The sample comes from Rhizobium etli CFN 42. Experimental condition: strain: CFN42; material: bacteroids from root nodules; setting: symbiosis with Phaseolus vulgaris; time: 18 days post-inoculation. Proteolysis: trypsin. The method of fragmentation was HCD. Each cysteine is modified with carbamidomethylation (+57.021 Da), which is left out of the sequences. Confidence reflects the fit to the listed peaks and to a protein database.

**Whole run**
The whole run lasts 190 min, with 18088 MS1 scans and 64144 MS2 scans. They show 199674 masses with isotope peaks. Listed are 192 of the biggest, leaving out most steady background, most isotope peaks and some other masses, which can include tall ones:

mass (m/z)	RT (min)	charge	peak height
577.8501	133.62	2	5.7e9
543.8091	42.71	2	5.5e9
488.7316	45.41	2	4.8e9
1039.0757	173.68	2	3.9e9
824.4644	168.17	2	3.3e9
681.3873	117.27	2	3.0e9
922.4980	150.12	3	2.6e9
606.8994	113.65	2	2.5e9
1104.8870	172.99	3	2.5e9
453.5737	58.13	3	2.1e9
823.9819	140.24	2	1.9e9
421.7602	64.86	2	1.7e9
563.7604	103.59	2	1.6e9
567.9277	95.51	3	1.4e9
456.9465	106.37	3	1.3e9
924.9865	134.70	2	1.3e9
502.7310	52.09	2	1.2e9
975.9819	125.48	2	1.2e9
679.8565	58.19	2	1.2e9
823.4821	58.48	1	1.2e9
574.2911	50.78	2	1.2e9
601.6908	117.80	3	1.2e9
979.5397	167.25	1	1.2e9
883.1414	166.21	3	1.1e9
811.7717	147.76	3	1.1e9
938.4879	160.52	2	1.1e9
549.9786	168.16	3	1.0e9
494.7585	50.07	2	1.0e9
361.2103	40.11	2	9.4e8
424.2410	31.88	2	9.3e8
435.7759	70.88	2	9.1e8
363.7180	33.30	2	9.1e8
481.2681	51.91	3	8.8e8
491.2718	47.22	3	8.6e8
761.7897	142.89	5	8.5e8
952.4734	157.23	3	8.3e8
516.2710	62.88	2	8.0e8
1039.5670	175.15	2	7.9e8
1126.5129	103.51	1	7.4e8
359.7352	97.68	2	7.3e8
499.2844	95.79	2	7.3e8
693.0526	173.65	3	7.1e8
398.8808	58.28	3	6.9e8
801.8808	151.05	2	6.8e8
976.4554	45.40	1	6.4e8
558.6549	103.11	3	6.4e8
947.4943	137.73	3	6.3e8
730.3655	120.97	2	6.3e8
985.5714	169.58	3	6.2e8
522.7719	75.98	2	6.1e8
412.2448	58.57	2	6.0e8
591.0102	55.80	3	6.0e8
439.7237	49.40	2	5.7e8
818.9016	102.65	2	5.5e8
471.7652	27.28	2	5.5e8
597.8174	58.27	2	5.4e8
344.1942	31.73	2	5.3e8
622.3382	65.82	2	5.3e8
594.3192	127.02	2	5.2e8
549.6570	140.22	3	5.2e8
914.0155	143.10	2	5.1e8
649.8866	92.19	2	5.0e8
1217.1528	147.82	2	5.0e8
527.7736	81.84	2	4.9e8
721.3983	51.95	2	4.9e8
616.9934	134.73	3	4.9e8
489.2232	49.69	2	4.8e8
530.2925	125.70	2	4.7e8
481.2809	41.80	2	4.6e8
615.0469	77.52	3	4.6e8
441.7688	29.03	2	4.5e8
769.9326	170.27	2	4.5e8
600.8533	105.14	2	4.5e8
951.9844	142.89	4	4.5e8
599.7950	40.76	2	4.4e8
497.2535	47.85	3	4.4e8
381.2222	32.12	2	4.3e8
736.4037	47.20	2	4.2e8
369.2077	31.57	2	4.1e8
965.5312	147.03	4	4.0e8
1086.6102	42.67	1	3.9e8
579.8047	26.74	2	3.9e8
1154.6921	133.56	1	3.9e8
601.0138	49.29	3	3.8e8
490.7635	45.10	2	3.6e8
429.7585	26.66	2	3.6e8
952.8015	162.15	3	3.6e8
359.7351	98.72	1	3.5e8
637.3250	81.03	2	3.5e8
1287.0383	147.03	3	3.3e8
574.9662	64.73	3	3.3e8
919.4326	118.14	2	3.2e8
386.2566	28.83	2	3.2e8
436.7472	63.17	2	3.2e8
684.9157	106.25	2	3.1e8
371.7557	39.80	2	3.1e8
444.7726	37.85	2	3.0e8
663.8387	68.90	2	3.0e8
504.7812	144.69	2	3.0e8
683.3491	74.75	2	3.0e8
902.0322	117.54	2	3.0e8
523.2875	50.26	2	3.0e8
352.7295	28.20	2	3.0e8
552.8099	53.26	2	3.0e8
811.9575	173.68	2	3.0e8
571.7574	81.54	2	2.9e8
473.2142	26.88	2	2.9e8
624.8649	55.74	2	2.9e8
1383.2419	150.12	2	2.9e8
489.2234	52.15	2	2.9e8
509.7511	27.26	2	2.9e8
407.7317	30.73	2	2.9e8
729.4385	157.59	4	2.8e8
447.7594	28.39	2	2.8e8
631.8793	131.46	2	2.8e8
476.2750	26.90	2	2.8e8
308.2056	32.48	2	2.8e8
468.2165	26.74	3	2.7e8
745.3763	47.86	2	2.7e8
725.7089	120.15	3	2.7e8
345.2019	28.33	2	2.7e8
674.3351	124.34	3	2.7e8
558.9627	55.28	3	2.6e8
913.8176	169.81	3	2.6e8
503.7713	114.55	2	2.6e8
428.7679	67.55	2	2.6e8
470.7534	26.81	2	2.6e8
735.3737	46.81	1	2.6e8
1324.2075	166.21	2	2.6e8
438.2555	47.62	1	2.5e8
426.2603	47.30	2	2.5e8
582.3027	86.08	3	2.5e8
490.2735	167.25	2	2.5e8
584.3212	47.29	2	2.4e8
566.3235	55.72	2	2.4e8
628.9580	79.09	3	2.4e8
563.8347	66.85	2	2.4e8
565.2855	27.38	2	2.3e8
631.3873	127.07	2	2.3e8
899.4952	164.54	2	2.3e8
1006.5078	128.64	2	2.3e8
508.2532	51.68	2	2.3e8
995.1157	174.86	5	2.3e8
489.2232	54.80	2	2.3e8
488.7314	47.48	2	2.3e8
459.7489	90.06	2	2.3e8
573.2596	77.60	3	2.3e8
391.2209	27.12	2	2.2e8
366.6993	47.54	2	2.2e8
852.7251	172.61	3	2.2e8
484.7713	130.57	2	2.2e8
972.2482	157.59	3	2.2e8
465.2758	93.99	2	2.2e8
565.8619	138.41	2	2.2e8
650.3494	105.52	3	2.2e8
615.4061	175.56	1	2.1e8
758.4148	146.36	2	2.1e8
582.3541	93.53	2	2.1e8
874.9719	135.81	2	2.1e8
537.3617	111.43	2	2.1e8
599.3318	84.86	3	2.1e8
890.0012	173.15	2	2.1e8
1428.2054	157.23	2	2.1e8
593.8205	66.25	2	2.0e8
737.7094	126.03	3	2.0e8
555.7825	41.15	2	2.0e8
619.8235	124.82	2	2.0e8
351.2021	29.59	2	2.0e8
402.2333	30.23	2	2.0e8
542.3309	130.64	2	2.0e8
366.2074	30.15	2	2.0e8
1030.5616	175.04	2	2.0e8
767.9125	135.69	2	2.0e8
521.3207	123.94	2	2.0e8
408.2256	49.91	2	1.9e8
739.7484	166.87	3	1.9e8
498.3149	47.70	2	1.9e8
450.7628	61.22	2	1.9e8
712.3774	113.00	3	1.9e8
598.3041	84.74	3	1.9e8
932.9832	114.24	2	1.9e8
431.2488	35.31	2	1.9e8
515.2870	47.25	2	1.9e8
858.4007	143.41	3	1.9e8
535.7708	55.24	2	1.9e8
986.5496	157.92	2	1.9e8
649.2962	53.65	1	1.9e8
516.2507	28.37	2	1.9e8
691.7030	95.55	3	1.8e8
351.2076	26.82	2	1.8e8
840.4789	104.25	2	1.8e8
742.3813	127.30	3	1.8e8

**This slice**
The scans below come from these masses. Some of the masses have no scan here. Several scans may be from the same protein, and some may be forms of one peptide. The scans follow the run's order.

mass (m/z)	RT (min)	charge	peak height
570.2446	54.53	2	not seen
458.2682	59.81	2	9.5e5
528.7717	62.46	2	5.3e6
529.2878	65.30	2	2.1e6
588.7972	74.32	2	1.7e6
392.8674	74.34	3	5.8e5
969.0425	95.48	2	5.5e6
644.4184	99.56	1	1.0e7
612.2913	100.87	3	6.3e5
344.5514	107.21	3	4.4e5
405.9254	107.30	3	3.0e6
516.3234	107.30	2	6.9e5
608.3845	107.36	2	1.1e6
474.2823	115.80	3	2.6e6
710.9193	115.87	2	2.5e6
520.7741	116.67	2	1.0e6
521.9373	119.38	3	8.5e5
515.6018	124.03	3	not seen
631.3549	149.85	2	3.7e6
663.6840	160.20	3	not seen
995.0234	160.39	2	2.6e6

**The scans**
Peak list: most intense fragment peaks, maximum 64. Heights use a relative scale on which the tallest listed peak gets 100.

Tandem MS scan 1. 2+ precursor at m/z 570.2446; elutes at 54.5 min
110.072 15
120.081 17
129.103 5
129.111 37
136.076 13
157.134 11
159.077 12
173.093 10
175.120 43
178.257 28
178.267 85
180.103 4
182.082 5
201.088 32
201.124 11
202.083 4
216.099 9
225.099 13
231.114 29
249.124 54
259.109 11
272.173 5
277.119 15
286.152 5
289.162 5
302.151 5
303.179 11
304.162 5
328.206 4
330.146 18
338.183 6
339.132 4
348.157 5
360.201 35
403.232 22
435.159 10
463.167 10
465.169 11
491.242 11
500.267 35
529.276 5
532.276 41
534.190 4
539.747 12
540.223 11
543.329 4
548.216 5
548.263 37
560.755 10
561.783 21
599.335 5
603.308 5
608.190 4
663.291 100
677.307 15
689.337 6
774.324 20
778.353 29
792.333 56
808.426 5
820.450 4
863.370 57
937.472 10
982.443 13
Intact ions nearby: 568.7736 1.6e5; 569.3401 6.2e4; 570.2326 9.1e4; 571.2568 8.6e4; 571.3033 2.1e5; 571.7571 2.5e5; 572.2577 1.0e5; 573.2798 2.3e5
Ions assigned: [(120.081, "immonium F"), (173.093, "AE-CO internal"), (175.120, "y1+"), (201.088, "AE internal"), (249.124, "a2+"), (259.109, "b2-H2O+"), (277.119, "b2+"), (286.152, "y3-NH3+"), (303.179, "y3+"), (330.146, "b3-H2O+"), (348.157, "b3+"), (360.201, "y4+"), (491.242, "y5+"), (548.263, "y6+"), (663.291, "y7+"), (774.324, "y8-H2O+"), (792.333, "y8+"), (863.370, "y9+")]
ID: EFAEN(+0.98)GMGGAR
Assignment confidence: 99%
Runners-up: none in contention
Protein: Probable transcriptional regulator protein, TetR family (RHE_CH00081, Q2KE29)

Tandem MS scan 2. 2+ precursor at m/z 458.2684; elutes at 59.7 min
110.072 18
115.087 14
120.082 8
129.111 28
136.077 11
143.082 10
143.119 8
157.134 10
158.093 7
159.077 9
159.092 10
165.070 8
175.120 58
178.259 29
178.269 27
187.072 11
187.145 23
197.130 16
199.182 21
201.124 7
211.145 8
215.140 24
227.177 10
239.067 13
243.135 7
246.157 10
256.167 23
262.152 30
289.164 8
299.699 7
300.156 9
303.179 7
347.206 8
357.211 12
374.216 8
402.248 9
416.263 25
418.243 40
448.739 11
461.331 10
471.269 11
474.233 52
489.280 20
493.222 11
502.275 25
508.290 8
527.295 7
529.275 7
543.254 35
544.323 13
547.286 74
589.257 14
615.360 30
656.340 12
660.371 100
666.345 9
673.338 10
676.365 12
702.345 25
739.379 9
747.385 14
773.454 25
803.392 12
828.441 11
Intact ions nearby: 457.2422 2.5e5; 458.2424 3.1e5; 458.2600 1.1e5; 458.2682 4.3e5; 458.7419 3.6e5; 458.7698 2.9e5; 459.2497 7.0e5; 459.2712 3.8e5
Ions assigned: [(115.087, "a2+"), (143.082, "b2+"), (158.093, "y1-NH3+"), (175.120, "y1+"), (256.167, "b3+"), (347.206, "y3+"), (418.243, "y4+"), (529.275, "y5-H2O+"), (547.286, "y5+"), (660.371, "y6+"), (773.454, "y7+")]
ID: AAILEAATR
Assignment confidence: 99%
Runners-up: none in contention
Protein: Probable transcriptional regulator protein, TetR family (RHE_CH00081, Q2KE29)

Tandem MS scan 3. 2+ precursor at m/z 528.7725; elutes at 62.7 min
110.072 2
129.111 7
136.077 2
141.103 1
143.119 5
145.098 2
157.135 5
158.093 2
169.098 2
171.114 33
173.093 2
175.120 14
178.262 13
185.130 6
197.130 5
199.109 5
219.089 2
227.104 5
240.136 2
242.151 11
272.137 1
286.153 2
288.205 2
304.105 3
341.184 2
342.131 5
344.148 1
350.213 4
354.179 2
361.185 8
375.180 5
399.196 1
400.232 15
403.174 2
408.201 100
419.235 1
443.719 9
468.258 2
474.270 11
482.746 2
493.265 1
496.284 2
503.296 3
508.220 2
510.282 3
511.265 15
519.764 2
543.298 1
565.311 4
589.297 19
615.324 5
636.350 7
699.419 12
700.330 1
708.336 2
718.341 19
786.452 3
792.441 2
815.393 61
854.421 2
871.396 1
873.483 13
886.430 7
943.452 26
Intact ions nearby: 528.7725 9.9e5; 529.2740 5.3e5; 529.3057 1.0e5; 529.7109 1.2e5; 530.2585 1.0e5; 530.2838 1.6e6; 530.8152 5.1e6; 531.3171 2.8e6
Ions assigned: [(141.103, "AP-CO internal"), (143.119, "a2+"), (158.093, "y1-NH3+"), (169.098, "AP internal"), (171.114, "b2+"), (175.120, "y1+"), (199.109, "PE-CO internal"), (227.104, "PE internal"), (242.151, "b3+"), (286.153, "y2-H2O+"), (342.131, "PED internal"), (361.185, "y3+"), (399.196, "y7-H2O++"), (408.201, "y7++"), (443.719, "y8++"), (474.270, "y4+"), (519.764, "parent-H2O++"), (589.297, "y5+"), (700.330, "y6-H2O+"), (718.341, "y6+"), (815.393, "y7+"), (886.430, "y8+"), (943.452, "y9+")]
ID: LGAPEDIGER
Assignment confidence: 99%
Runners-up: none in contention
Protein: HTH-type transcriptional regulator TtuA (RHE_CH02498, Q2K7B1)

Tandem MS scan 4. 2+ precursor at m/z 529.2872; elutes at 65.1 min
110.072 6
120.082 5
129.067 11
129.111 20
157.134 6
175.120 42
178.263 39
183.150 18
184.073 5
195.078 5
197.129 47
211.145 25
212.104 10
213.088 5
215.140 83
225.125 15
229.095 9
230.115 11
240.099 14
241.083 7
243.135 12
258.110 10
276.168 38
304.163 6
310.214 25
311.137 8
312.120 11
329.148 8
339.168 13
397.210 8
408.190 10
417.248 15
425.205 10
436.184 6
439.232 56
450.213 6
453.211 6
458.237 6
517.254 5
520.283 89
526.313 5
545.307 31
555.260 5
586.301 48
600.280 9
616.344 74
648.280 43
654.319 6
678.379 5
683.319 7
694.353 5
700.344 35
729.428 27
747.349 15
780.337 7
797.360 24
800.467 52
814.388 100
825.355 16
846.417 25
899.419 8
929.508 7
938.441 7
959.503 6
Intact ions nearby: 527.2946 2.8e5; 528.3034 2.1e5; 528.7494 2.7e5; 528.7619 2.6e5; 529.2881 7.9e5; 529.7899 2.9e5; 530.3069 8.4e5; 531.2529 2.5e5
Ions assigned: [(175.120, "y1+"), (230.115, "a2+"), (240.099, "b2-H2O+"), (241.083, "b2-NH3+"), (258.110, "b2+"), (304.163, "y2+"), (311.137, "b3-H2O+"), (312.120, "b3-NH3+"), (329.148, "b3+"), (417.248, "y3+"), (425.205, "b4-NH3+"), (520.283, "parent-H2O++"), (545.307, "y4+"), (616.344, "y5+"), (729.428, "y6+"), (800.467, "y7+"), (929.508, "y8+")]
ID: QEALAQLER
Assignment confidence: 99%
Runners-up: none in contention
Protein: HTH-type transcriptional regulator TtuA (RHE_CH02498, Q2K7B1)

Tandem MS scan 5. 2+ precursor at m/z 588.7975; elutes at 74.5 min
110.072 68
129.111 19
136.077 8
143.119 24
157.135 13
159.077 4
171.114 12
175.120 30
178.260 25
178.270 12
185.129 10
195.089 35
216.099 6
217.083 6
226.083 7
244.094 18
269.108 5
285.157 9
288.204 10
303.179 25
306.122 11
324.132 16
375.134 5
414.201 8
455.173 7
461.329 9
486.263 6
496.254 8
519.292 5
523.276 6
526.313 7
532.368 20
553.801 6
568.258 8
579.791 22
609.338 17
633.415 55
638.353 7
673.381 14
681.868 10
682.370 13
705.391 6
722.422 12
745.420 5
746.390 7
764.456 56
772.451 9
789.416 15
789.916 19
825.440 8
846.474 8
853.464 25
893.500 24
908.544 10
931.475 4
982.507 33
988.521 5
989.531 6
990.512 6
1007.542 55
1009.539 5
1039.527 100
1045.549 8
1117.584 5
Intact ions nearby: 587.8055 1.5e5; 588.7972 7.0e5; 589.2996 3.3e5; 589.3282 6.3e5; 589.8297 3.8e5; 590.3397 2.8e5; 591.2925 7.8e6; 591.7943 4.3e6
Ions assigned: [(110.072, "immonium H"), (136.077, "immonium Y"), (175.120, "y1+"), (195.089, "b2+"), (306.122, "b3-H2O+"), (324.132, "b3+"), (455.173, "b4+"), (496.254, "y4+"), (568.258, "b5+"), (579.791, "parent-H2O++"), (609.338, "y5+"), (705.391, "y6-NH3+"), (722.422, "y6+"), (853.464, "y7+"), (982.507, "y8+"), (1039.527, "y9+")]
ID: HGEMLLSYAR
Assignment confidence: 99%
Runners-up: none in contention
Protein: HTH-type transcriptional regulator TtuA (RHE_CH02498, Q2K7B1)

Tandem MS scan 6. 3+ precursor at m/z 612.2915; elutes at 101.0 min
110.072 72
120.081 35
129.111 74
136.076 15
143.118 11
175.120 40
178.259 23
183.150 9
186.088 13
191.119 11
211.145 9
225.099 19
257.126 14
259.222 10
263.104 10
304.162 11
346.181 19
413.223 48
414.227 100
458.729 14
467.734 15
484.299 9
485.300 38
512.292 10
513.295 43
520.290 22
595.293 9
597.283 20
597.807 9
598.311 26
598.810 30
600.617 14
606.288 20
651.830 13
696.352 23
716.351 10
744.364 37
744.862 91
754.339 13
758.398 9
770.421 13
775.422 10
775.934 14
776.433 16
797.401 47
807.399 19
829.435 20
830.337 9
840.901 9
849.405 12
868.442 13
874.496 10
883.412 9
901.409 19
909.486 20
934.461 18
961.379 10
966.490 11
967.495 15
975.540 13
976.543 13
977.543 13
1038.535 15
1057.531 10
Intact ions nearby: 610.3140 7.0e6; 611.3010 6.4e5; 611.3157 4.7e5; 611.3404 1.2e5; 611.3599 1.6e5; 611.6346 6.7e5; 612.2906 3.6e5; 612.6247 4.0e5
Ions assigned: [(110.072, "immonium H"), (120.081, "immonium F"), (136.076, "immonium Y"), (175.120, "y1+"), (225.099, "b2+"), (458.729, "y7-H2O++"), (467.734, "y7++"), (597.283, "y4+"), (606.288, "parent-H2O+++"), (696.352, "y5+"), (754.339, "b7+"), (797.401, "y6+"), (849.405, "y14++"), (901.409, "b8+"), (934.461, "y7+")]
ID: HSELDTAFHTVMYQR
Assignment confidence: 99%
Runners-up: none in contention
Protein: Probable transcriptional regulator protein, GntR family (RHE_PE00101, Q2K094)

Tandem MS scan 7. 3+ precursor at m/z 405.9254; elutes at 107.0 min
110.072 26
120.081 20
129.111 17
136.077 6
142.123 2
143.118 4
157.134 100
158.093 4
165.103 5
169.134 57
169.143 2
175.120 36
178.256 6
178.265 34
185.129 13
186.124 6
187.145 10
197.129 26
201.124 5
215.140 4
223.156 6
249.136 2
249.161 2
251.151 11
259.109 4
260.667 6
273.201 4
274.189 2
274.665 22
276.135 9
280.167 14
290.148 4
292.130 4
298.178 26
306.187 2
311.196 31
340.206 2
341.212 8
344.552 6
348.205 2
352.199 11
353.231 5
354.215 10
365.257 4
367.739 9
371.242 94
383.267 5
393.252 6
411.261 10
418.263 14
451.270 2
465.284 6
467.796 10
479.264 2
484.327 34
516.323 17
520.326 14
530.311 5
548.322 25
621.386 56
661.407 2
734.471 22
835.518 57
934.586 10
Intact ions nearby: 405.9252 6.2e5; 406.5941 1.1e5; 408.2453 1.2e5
Ions assigned: [(110.072, "immonium H"), (157.134, "a2+"), (158.093, "y1-NH3+"), (169.134, "PV-CO internal"), (175.120, "y1+"), (185.129, "b2+"), (186.124, "y3++"), (187.145, "TI-CO internal"), (197.129, "PV internal"), (201.124, "VT internal"), (215.140, "TI internal"), (223.156, "IH-CO internal"), (251.151, "IH internal"), (274.189, "y2+"), (280.167, "PVT-H2O internal"), (298.178, "PVT internal"), (311.196, "y5++"), (344.552, "y9+++"), (348.205, "HIP internal"), (352.199, "TIH internal"), (353.231, "y3-H2O+"), (354.215, "y3-NH3+"), (367.739, "y6++"), (371.242, "y3+"), (411.261, "IPVT internal"), (418.263, "y7++"), (451.270, "VTIH internal"), (465.284, "TIHI internal"), (467.796, "y8++"), (484.327, "y4+"), (516.323, "y9++"), (548.322, "PVTIH internal"), (621.386, "y5+"), (661.407, "PVTIHI internal"), (734.471, "y6+"), (835.518, "y7+"), (934.586, "y8+")]
ID: AIPVTIHIPVR
Assignment confidence: 99%
Runners-up: none in contention
Protein: 4-hydroxythreonine-4-phosphate dehydrogenase (pdxAch, Q2KA83)

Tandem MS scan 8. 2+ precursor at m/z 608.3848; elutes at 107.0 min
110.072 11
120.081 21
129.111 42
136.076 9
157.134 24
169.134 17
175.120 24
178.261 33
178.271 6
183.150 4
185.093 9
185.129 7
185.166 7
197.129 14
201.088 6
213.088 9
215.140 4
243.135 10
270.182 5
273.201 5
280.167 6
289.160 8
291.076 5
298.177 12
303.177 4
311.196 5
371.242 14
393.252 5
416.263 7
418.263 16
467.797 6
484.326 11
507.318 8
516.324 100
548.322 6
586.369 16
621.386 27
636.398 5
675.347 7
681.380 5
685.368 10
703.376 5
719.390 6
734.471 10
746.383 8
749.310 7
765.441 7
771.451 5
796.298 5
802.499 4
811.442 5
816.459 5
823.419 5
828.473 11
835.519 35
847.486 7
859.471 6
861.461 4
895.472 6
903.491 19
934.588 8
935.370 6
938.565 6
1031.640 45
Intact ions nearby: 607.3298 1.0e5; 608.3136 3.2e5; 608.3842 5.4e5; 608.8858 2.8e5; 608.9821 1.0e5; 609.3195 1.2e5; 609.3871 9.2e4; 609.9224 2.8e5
Same neutral mass as scan 7, in a different charge state and at about the same time. The peaks in common include that scan's y5+, y5++, y6+, y7+, y7++, y8+, y8++ and y9++.
Ions assigned: [(110.072, "immonium H"), (157.134, "a2+"), (169.134, "PV-CO internal"), (175.120, "y1+"), (185.129, "b2+"), (197.129, "PV internal"), (215.140, "TI internal"), (280.167, "PVT-H2O internal"), (298.177, "PVT internal"), (311.196, "y5++"), (371.242, "y3+"), (418.263, "y7++"), (467.797, "y8++"), (484.326, "y4+"), (507.318, "y9-H2O++"), (516.324, "y9++"), (548.322, "PVTIH internal"), (621.386, "y5+"), (734.471, "y6+"), (835.519, "y7+"), (934.588, "y8+"), (1031.640, "y9+")]
ID: AIPVTIHIPVR
Assignment confidence: 99%
Runners-up: none in contention
Protein: 4-hydroxythreonine-4-phosphate dehydrogenase (pdxAch, Q2KA83)

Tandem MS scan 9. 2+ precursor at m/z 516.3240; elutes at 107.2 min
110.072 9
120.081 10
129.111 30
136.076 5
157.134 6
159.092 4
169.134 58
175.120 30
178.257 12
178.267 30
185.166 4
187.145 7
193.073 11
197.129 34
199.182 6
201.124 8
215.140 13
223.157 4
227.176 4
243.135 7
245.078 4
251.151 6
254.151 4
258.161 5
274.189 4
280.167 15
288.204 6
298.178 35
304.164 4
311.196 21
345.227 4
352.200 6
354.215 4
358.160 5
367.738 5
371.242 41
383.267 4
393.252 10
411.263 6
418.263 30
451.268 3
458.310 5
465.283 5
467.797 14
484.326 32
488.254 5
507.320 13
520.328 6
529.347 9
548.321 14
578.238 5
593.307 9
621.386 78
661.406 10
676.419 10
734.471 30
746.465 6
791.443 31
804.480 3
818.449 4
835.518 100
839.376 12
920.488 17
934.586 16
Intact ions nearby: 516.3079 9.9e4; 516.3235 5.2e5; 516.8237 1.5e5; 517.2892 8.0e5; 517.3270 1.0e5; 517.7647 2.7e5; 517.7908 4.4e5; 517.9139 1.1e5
Compared with scan 7, this peptide measures about 184.12 Da lighter. The two peak together, so the shorter may have broken off the longer in the ion source. The peaks in common include scan 7's y5+, y5++, y6+, y6++, y7+, y7++, y8+ and y8++.
Ions assigned: [(110.072, "immonium H"), (169.134, "a2+"), (175.120, "y1+"), (187.145, "TI-CO internal"), (197.129, "b2+"), (201.124, "VT internal"), (215.140, "TI internal"), (223.157, "IH-CO internal"), (251.151, "IH internal"), (274.189, "y2+"), (280.167, "b3-H2O+"), (298.178, "b3+"), (311.196, "y5++"), (352.200, "TIH internal"), (354.215, "y3-NH3+"), (367.738, "y6++"), (371.242, "y3+"), (383.267, "a4+"), (393.252, "b4-H2O+"), (411.263, "b4+"), (418.263, "y7++"), (451.268, "VTIH internal"), (465.283, "TIHI internal"), (467.797, "y8++"), (484.326, "y4+"), (507.320, "parent-H2O++"), (520.328, "a5+"), (548.321, "b5+"), (621.386, "y5+"), (661.406, "b6+"), (734.471, "y6+"), (835.518, "y7+"), (934.586, "y8+")]
ID: PVTIHIPVR
Assignment confidence: 99%
Runners-up: none in contention
Protein: 4-hydroxythreonine-4-phosphate dehydrogenase (pdxAch, Q2KA83)

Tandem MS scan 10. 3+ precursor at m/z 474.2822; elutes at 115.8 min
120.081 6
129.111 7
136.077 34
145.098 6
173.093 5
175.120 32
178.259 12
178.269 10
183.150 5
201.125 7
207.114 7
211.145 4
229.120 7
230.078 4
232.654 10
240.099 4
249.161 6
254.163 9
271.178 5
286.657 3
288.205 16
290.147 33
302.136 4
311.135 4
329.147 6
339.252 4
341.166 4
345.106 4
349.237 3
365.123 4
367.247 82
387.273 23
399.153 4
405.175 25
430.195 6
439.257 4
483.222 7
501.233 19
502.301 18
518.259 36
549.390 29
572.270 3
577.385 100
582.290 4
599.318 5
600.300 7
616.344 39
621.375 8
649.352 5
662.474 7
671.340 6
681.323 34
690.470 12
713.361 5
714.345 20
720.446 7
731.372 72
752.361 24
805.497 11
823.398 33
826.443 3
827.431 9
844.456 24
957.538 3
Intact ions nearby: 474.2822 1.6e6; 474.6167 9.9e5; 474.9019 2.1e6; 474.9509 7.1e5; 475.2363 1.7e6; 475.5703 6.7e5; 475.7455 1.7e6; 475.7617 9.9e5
Ions assigned: [(175.120, "y1+"), (183.150, "PI-CO internal"), (201.125, "LD-CO internal"), (211.145, "PI internal"), (229.120, "LD internal"), (230.078, "DN internal"), (232.654, "b4++"), (254.163, "b2+"), (271.178, "y2-NH3+"), (288.205, "y2+"), (329.147, "NDV internal"), (339.252, "a3+"), (345.106, "DND internal"), (349.237, "b3-H2O+"), (367.247, "b3+"), (387.273, "y3+"), (439.257, "PLLD internal"), (502.301, "y4+"), (549.390, "a5+"), (577.385, "b5+"), (599.318, "y5-NH3+"), (616.344, "y5+"), (662.474, "a6+"), (690.470, "b6+"), (713.361, "y6-H2O+"), (714.345, "y6-NH3+"), (731.372, "y6+"), (805.497, "b7+"), (826.443, "y7-H2O+"), (827.431, "y7-NH3+"), (844.456, "y7+"), (957.538, "y8+")]
ID: RPIPLLDNDVLR
Assignment confidence: 99%
Runners-up: none in contention
Protein: HTH-type transcriptional regulator TtuA (RHE_CH02498, Q2K7B1)

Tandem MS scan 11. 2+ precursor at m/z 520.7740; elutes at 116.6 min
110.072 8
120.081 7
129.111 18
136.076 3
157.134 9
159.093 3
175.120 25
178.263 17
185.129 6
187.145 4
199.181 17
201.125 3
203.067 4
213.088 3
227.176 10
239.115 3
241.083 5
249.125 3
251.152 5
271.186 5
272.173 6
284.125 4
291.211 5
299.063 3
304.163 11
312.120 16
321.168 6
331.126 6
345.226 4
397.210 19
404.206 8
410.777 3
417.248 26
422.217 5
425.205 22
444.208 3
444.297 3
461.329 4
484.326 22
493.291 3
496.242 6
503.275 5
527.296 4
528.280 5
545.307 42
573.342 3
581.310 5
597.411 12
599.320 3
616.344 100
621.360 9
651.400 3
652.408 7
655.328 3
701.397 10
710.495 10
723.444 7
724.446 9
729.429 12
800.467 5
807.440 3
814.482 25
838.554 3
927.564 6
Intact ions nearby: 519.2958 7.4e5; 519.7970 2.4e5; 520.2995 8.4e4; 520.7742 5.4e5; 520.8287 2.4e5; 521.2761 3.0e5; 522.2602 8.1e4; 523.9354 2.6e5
Against scan 4, this peptide measures about 17.03 Da lighter. Shared peaks include that scan's y1+, y2+, y3+, y4+, y5+, y6+ and y7+. Shifted by that mass: that scan's b2+ to 241.083, b3+ to 312.120.
Ions assigned: [(157.134, "AL-CO internal"), (175.120, "y1+"), (185.129, "AL internal"), (213.088, "a2+"), (241.083, "b2+"), (284.125, "a3+"), (304.163, "y2+"), (312.120, "b3+"), (397.210, "a4+"), (417.248, "y3+"), (425.205, "b4+"), (496.242, "b5+"), (527.296, "y4-H2O+"), (528.280, "y4-NH3+"), (545.307, "y4+"), (599.320, "y5-NH3+"), (616.344, "y5+"), (729.429, "y6+"), (800.467, "y7+")]
ID: (-17.03)-QEALAQLER
Assignment confidence: 99%
Runners-up: none in contention
Protein: HTH-type transcriptional regulator TtuA (RHE_CH02498, Q2K7B1)

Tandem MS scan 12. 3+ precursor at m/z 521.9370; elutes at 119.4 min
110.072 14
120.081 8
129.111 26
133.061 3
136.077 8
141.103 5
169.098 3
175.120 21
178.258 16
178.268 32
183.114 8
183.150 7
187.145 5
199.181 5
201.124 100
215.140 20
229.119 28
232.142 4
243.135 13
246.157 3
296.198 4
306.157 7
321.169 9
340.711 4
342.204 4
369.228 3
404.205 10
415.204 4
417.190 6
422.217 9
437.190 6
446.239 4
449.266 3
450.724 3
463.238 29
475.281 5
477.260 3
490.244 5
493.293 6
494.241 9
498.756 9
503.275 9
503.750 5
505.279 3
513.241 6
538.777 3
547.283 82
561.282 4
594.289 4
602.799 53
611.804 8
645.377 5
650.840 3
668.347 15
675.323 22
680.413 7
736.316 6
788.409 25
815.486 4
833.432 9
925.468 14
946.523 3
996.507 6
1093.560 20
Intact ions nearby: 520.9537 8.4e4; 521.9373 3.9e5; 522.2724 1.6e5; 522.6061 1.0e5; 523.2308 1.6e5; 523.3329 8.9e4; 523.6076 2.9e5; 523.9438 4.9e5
Ions assigned: [(110.072, "immonium H"), (141.103, "PA-CO internal"), (169.098, "PA internal"), (175.120, "y1+"), (201.124, "a2+"), (215.140, "IE-CO internal"), (229.119, "b2+"), (243.135, "IE internal"), (306.157, "PAH internal"), (342.204, "b3+"), (463.238, "y7++"), (490.244, "y3+"), (498.756, "y8++"), (547.283, "y9++"), (561.282, "y4+"), (602.799, "y10-H2O++"), (611.804, "y10++"), (668.347, "y11++"), (675.323, "y5+"), (788.409, "y6+"), (925.468, "y7+"), (996.507, "y8+"), (1093.560, "y9+")]
ID: DLIEPAHLNAWER
Assignment confidence: 99%
Runners-up: none in contention
Protein: Probable transcriptional regulator protein, TetR family (RHE_CH00081, Q2KE29)

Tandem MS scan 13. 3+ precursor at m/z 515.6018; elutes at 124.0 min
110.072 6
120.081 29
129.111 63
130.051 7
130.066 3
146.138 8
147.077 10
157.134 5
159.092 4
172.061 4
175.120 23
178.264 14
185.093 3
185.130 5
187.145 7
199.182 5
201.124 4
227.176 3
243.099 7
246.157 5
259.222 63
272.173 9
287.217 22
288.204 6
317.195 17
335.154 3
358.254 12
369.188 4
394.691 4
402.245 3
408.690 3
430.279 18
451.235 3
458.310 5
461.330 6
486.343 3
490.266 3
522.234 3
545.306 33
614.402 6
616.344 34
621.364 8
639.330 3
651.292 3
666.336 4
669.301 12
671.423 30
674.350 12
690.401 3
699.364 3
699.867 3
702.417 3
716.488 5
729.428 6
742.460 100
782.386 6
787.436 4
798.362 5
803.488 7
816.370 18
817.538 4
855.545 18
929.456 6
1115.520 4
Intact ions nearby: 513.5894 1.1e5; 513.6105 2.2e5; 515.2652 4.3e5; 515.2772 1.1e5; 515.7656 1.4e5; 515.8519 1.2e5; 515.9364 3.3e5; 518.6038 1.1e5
Ions assigned: [(110.072, "immonium H"), (120.081, "immonium F"), (175.120, "y1+"), (246.157, "y2+"), (317.195, "y3+"), (335.154, "b6++"), (408.690, "b7++"), (430.279, "y4+"), (522.234, "PGHTE internal"), (545.306, "y5+"), (616.344, "y6+"), (651.292, "b6-H2O+"), (669.301, "b6+"), (699.364, "y13++"), (699.867, "y13++ 13C"), (729.428, "y7+"), (798.362, "b7-H2O+"), (816.370, "b7+"), (929.456, "b8+"), (1115.520, "b10+")]
ID: FPGHTEFLADLAAR
Assignment confidence: 99%
Runners-up: none in contention
Protein: 4-hydroxythreonine-4-phosphate dehydrogenase (pdxAch, Q2KA83)

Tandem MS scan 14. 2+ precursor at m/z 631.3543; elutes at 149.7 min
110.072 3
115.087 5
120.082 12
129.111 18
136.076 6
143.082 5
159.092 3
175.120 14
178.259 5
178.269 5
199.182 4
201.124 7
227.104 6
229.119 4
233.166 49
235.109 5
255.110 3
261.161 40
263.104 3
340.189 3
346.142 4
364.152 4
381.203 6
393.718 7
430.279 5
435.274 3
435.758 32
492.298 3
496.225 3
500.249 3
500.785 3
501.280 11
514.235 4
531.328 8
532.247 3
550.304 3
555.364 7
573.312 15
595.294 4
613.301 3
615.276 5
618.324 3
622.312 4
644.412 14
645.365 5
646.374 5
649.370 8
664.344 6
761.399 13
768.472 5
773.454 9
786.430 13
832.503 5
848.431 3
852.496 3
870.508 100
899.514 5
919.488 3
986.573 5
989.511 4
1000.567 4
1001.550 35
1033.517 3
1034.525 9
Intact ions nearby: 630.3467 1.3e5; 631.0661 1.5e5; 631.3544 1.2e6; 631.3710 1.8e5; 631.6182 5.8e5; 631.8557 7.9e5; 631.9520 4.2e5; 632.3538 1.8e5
Ions assigned: [(120.082, "immonium F"), (175.120, "y1+"), (227.104, "PE internal"), (233.166, "a2+"), (261.161, "b2+"), (340.189, "PEL internal"), (430.279, "y4+"), (435.758, "y8++"), (501.280, "y9++"), (531.328, "y5+"), (644.412, "y6+"), (773.454, "y7+"), (852.496, "y8-H2O+"), (870.508, "y8+"), (1001.550, "y9+")]
ID: FIMPELTGVVR
Assignment confidence: 99%
Runners-up: none in contention
Protein: HTH-type transcriptional regulator TtuA (RHE_CH02498, Q2K7B1)
Likely interfering peptide: DFTLHVDFLR, charge 2, m/z 631.83; its peaks: b2+ 263.104, b3+ 364.152, y3+ 435.274, y4+ 550.304, y5+ 649.370, y6+ 786.430, y7+ 899.514, y8+ 1000.567

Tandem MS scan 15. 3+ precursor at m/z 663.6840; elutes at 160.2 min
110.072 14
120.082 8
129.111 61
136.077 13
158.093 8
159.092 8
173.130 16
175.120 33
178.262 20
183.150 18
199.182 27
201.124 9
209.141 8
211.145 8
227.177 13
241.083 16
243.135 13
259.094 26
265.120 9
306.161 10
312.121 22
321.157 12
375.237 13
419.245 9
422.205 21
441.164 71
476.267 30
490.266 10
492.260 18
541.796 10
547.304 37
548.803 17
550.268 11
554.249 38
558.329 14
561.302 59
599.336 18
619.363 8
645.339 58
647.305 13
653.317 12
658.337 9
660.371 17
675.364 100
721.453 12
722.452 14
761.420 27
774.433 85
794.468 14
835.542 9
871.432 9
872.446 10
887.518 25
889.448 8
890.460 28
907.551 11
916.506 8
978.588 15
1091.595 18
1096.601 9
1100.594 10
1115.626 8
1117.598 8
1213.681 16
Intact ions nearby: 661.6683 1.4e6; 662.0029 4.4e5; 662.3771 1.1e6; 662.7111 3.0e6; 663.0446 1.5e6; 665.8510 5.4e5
Ions assigned: [(158.093, "y1-NH3+"), (175.120, "y1+"), (199.182, "a2+"), (227.177, "b2+"), (375.237, "y3+"), (490.266, "y4+"), (541.796, "y10-H2O++"), (561.302, "y5+"), (660.371, "y6+"), (761.420, "y7+"), (871.432, "b9-H2O+"), (872.446, "y8-H2O+"), (889.448, "b9+"), (890.460, "y8+"), (1100.594, "y10+")]
ID: LLTASQMSGPIETVADSIR
Assignment confidence: 99%
Runners-up: none in contention
Protein: HTH-type transcriptional regulator TtuA (RHE_CH02498, Q2K7B1)

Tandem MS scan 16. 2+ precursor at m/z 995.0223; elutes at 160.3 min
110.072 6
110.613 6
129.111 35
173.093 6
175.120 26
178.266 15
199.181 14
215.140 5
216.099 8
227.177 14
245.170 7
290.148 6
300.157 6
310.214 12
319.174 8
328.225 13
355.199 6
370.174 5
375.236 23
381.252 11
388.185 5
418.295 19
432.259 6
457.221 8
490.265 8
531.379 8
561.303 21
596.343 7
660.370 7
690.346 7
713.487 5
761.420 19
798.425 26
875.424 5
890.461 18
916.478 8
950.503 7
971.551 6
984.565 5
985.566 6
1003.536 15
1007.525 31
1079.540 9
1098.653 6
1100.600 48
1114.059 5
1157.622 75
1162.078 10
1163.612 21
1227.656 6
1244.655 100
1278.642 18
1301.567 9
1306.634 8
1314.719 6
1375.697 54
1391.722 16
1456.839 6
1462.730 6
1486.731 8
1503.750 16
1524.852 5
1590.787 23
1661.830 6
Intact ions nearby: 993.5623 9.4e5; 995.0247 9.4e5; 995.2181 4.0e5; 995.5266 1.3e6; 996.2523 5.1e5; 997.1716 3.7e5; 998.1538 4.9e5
The same neutral mass as scan 15, in a different charge state and at about the same time. The peaks in common include that scan's y1+, y3+, y4+, y5+, y6+, y7+, y8+ and y10+.
Ions assigned: [(173.093, "TA internal"), (175.120, "y1+"), (199.181, "a2+"), (215.140, "LT internal"), (216.099, "SQ internal"), (227.177, "b2+"), (310.214, "b3-H2O+"), (328.225, "b3+"), (355.199, "SGPI internal"), (375.236, "y3+"), (381.252, "b4-H2O+"), (388.185, "TASQ internal"), (490.265, "y4+"), (561.303, "y5+"), (596.343, "b6-H2O+"), (660.370, "y6+"), (761.420, "y7+"), (890.461, "y8+"), (1100.600, "y10+"), (1157.622, "y11+"), (1244.655, "y12+"), (1375.697, "y13+"), (1486.731, "y14-NH3+"), (1503.750, "y14+"), (1590.787, "y15+"), (1661.830, "y16+")]
ID: LLTASQMSGPIETVADSIR
Assignment confidence: 99%
Runners-up: none in contention
Protein: HTH-type transcriptional regulator TtuA (RHE_CH02498, Q2K7B1)

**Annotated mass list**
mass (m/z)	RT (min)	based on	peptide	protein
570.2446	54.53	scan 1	EFAEN(+0.98)GMGGAR	Probable transcriptional regulator protein, TetR family (Q2KE29)
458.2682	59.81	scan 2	AAILEAATR	Probable transcriptional regulator protein, TetR family (Q2KE29)
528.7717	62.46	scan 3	LGAPEDIGER	HTH-type transcriptional regulator TtuA (Q2K7B1)
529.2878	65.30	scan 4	QEALAQLER	HTH-type transcriptional regulator TtuA (Q2K7B1)
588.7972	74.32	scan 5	HGEMLLSYAR	HTH-type transcriptional regulator TtuA (Q2K7B1)
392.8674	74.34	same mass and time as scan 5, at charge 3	HGEMLLSYAR	HTH-type transcriptional regulator TtuA (Q2K7B1)
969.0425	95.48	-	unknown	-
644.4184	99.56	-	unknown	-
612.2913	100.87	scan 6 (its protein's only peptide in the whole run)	HSELDTAFHTVMYQR	Probable transcriptional regulator protein, GntR family (Q2K094) (rests on one peptide)
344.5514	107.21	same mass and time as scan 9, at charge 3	PVTIHIPVR	pdxAch
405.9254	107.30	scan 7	AIPVTIHIPVR	pdxAch
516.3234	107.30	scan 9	PVTIHIPVR	pdxAch
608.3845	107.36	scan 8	AIPVTIHIPVR	pdxAch
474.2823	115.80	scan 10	RPIPLLDNDVLR	HTH-type transcriptional regulator TtuA (Q2K7B1)
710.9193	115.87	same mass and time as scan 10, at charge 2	RPIPLLDNDVLR	HTH-type transcriptional regulator TtuA (Q2K7B1)
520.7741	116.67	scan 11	(-17.03)-QEALAQLER	HTH-type transcriptional regulator TtuA (Q2K7B1)
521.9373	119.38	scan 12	DLIEPAHLNAWER	Probable transcriptional regulator protein, TetR family (Q2KE29)
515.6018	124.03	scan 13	FPGHTEFLADLAAR	pdxAch
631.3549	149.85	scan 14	FIMPELTGVVR	HTH-type transcriptional regulator TtuA (Q2K7B1)
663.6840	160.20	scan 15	LLTASQMSGPIETVADSIR	HTH-type transcriptional regulator TtuA (Q2K7B1)
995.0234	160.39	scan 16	LLTASQMSGPIETVADSIR	HTH-type transcriptional regulator TtuA (Q2K7B1)

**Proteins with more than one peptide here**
- Scans 1, 2 and 12: 3 peptides of Probable transcriptional regulator protein, TetR family (RHE_CH00081, Q2KE29). These scans cover residues 31-50 and 201-213 of its 225 residues.
- Scans 3, 4, 5, 10, 11, 14, 15 and 16: 6 peptides of HTH-type transcriptional regulator TtuA (RHE_CH02498, Q2K7B1). These scans cover residues 7-18, 71-80, 93-113, 203-211 and 269-287 of its 299 residues.
- Scans 7, 8, 9 and 13: 3 peptides of 4-hydroxythreonine-4-phosphate dehydrogenase (pdxAch, Q2KA83). These scans cover residues 138-151 and 170-180 of its 342 residues.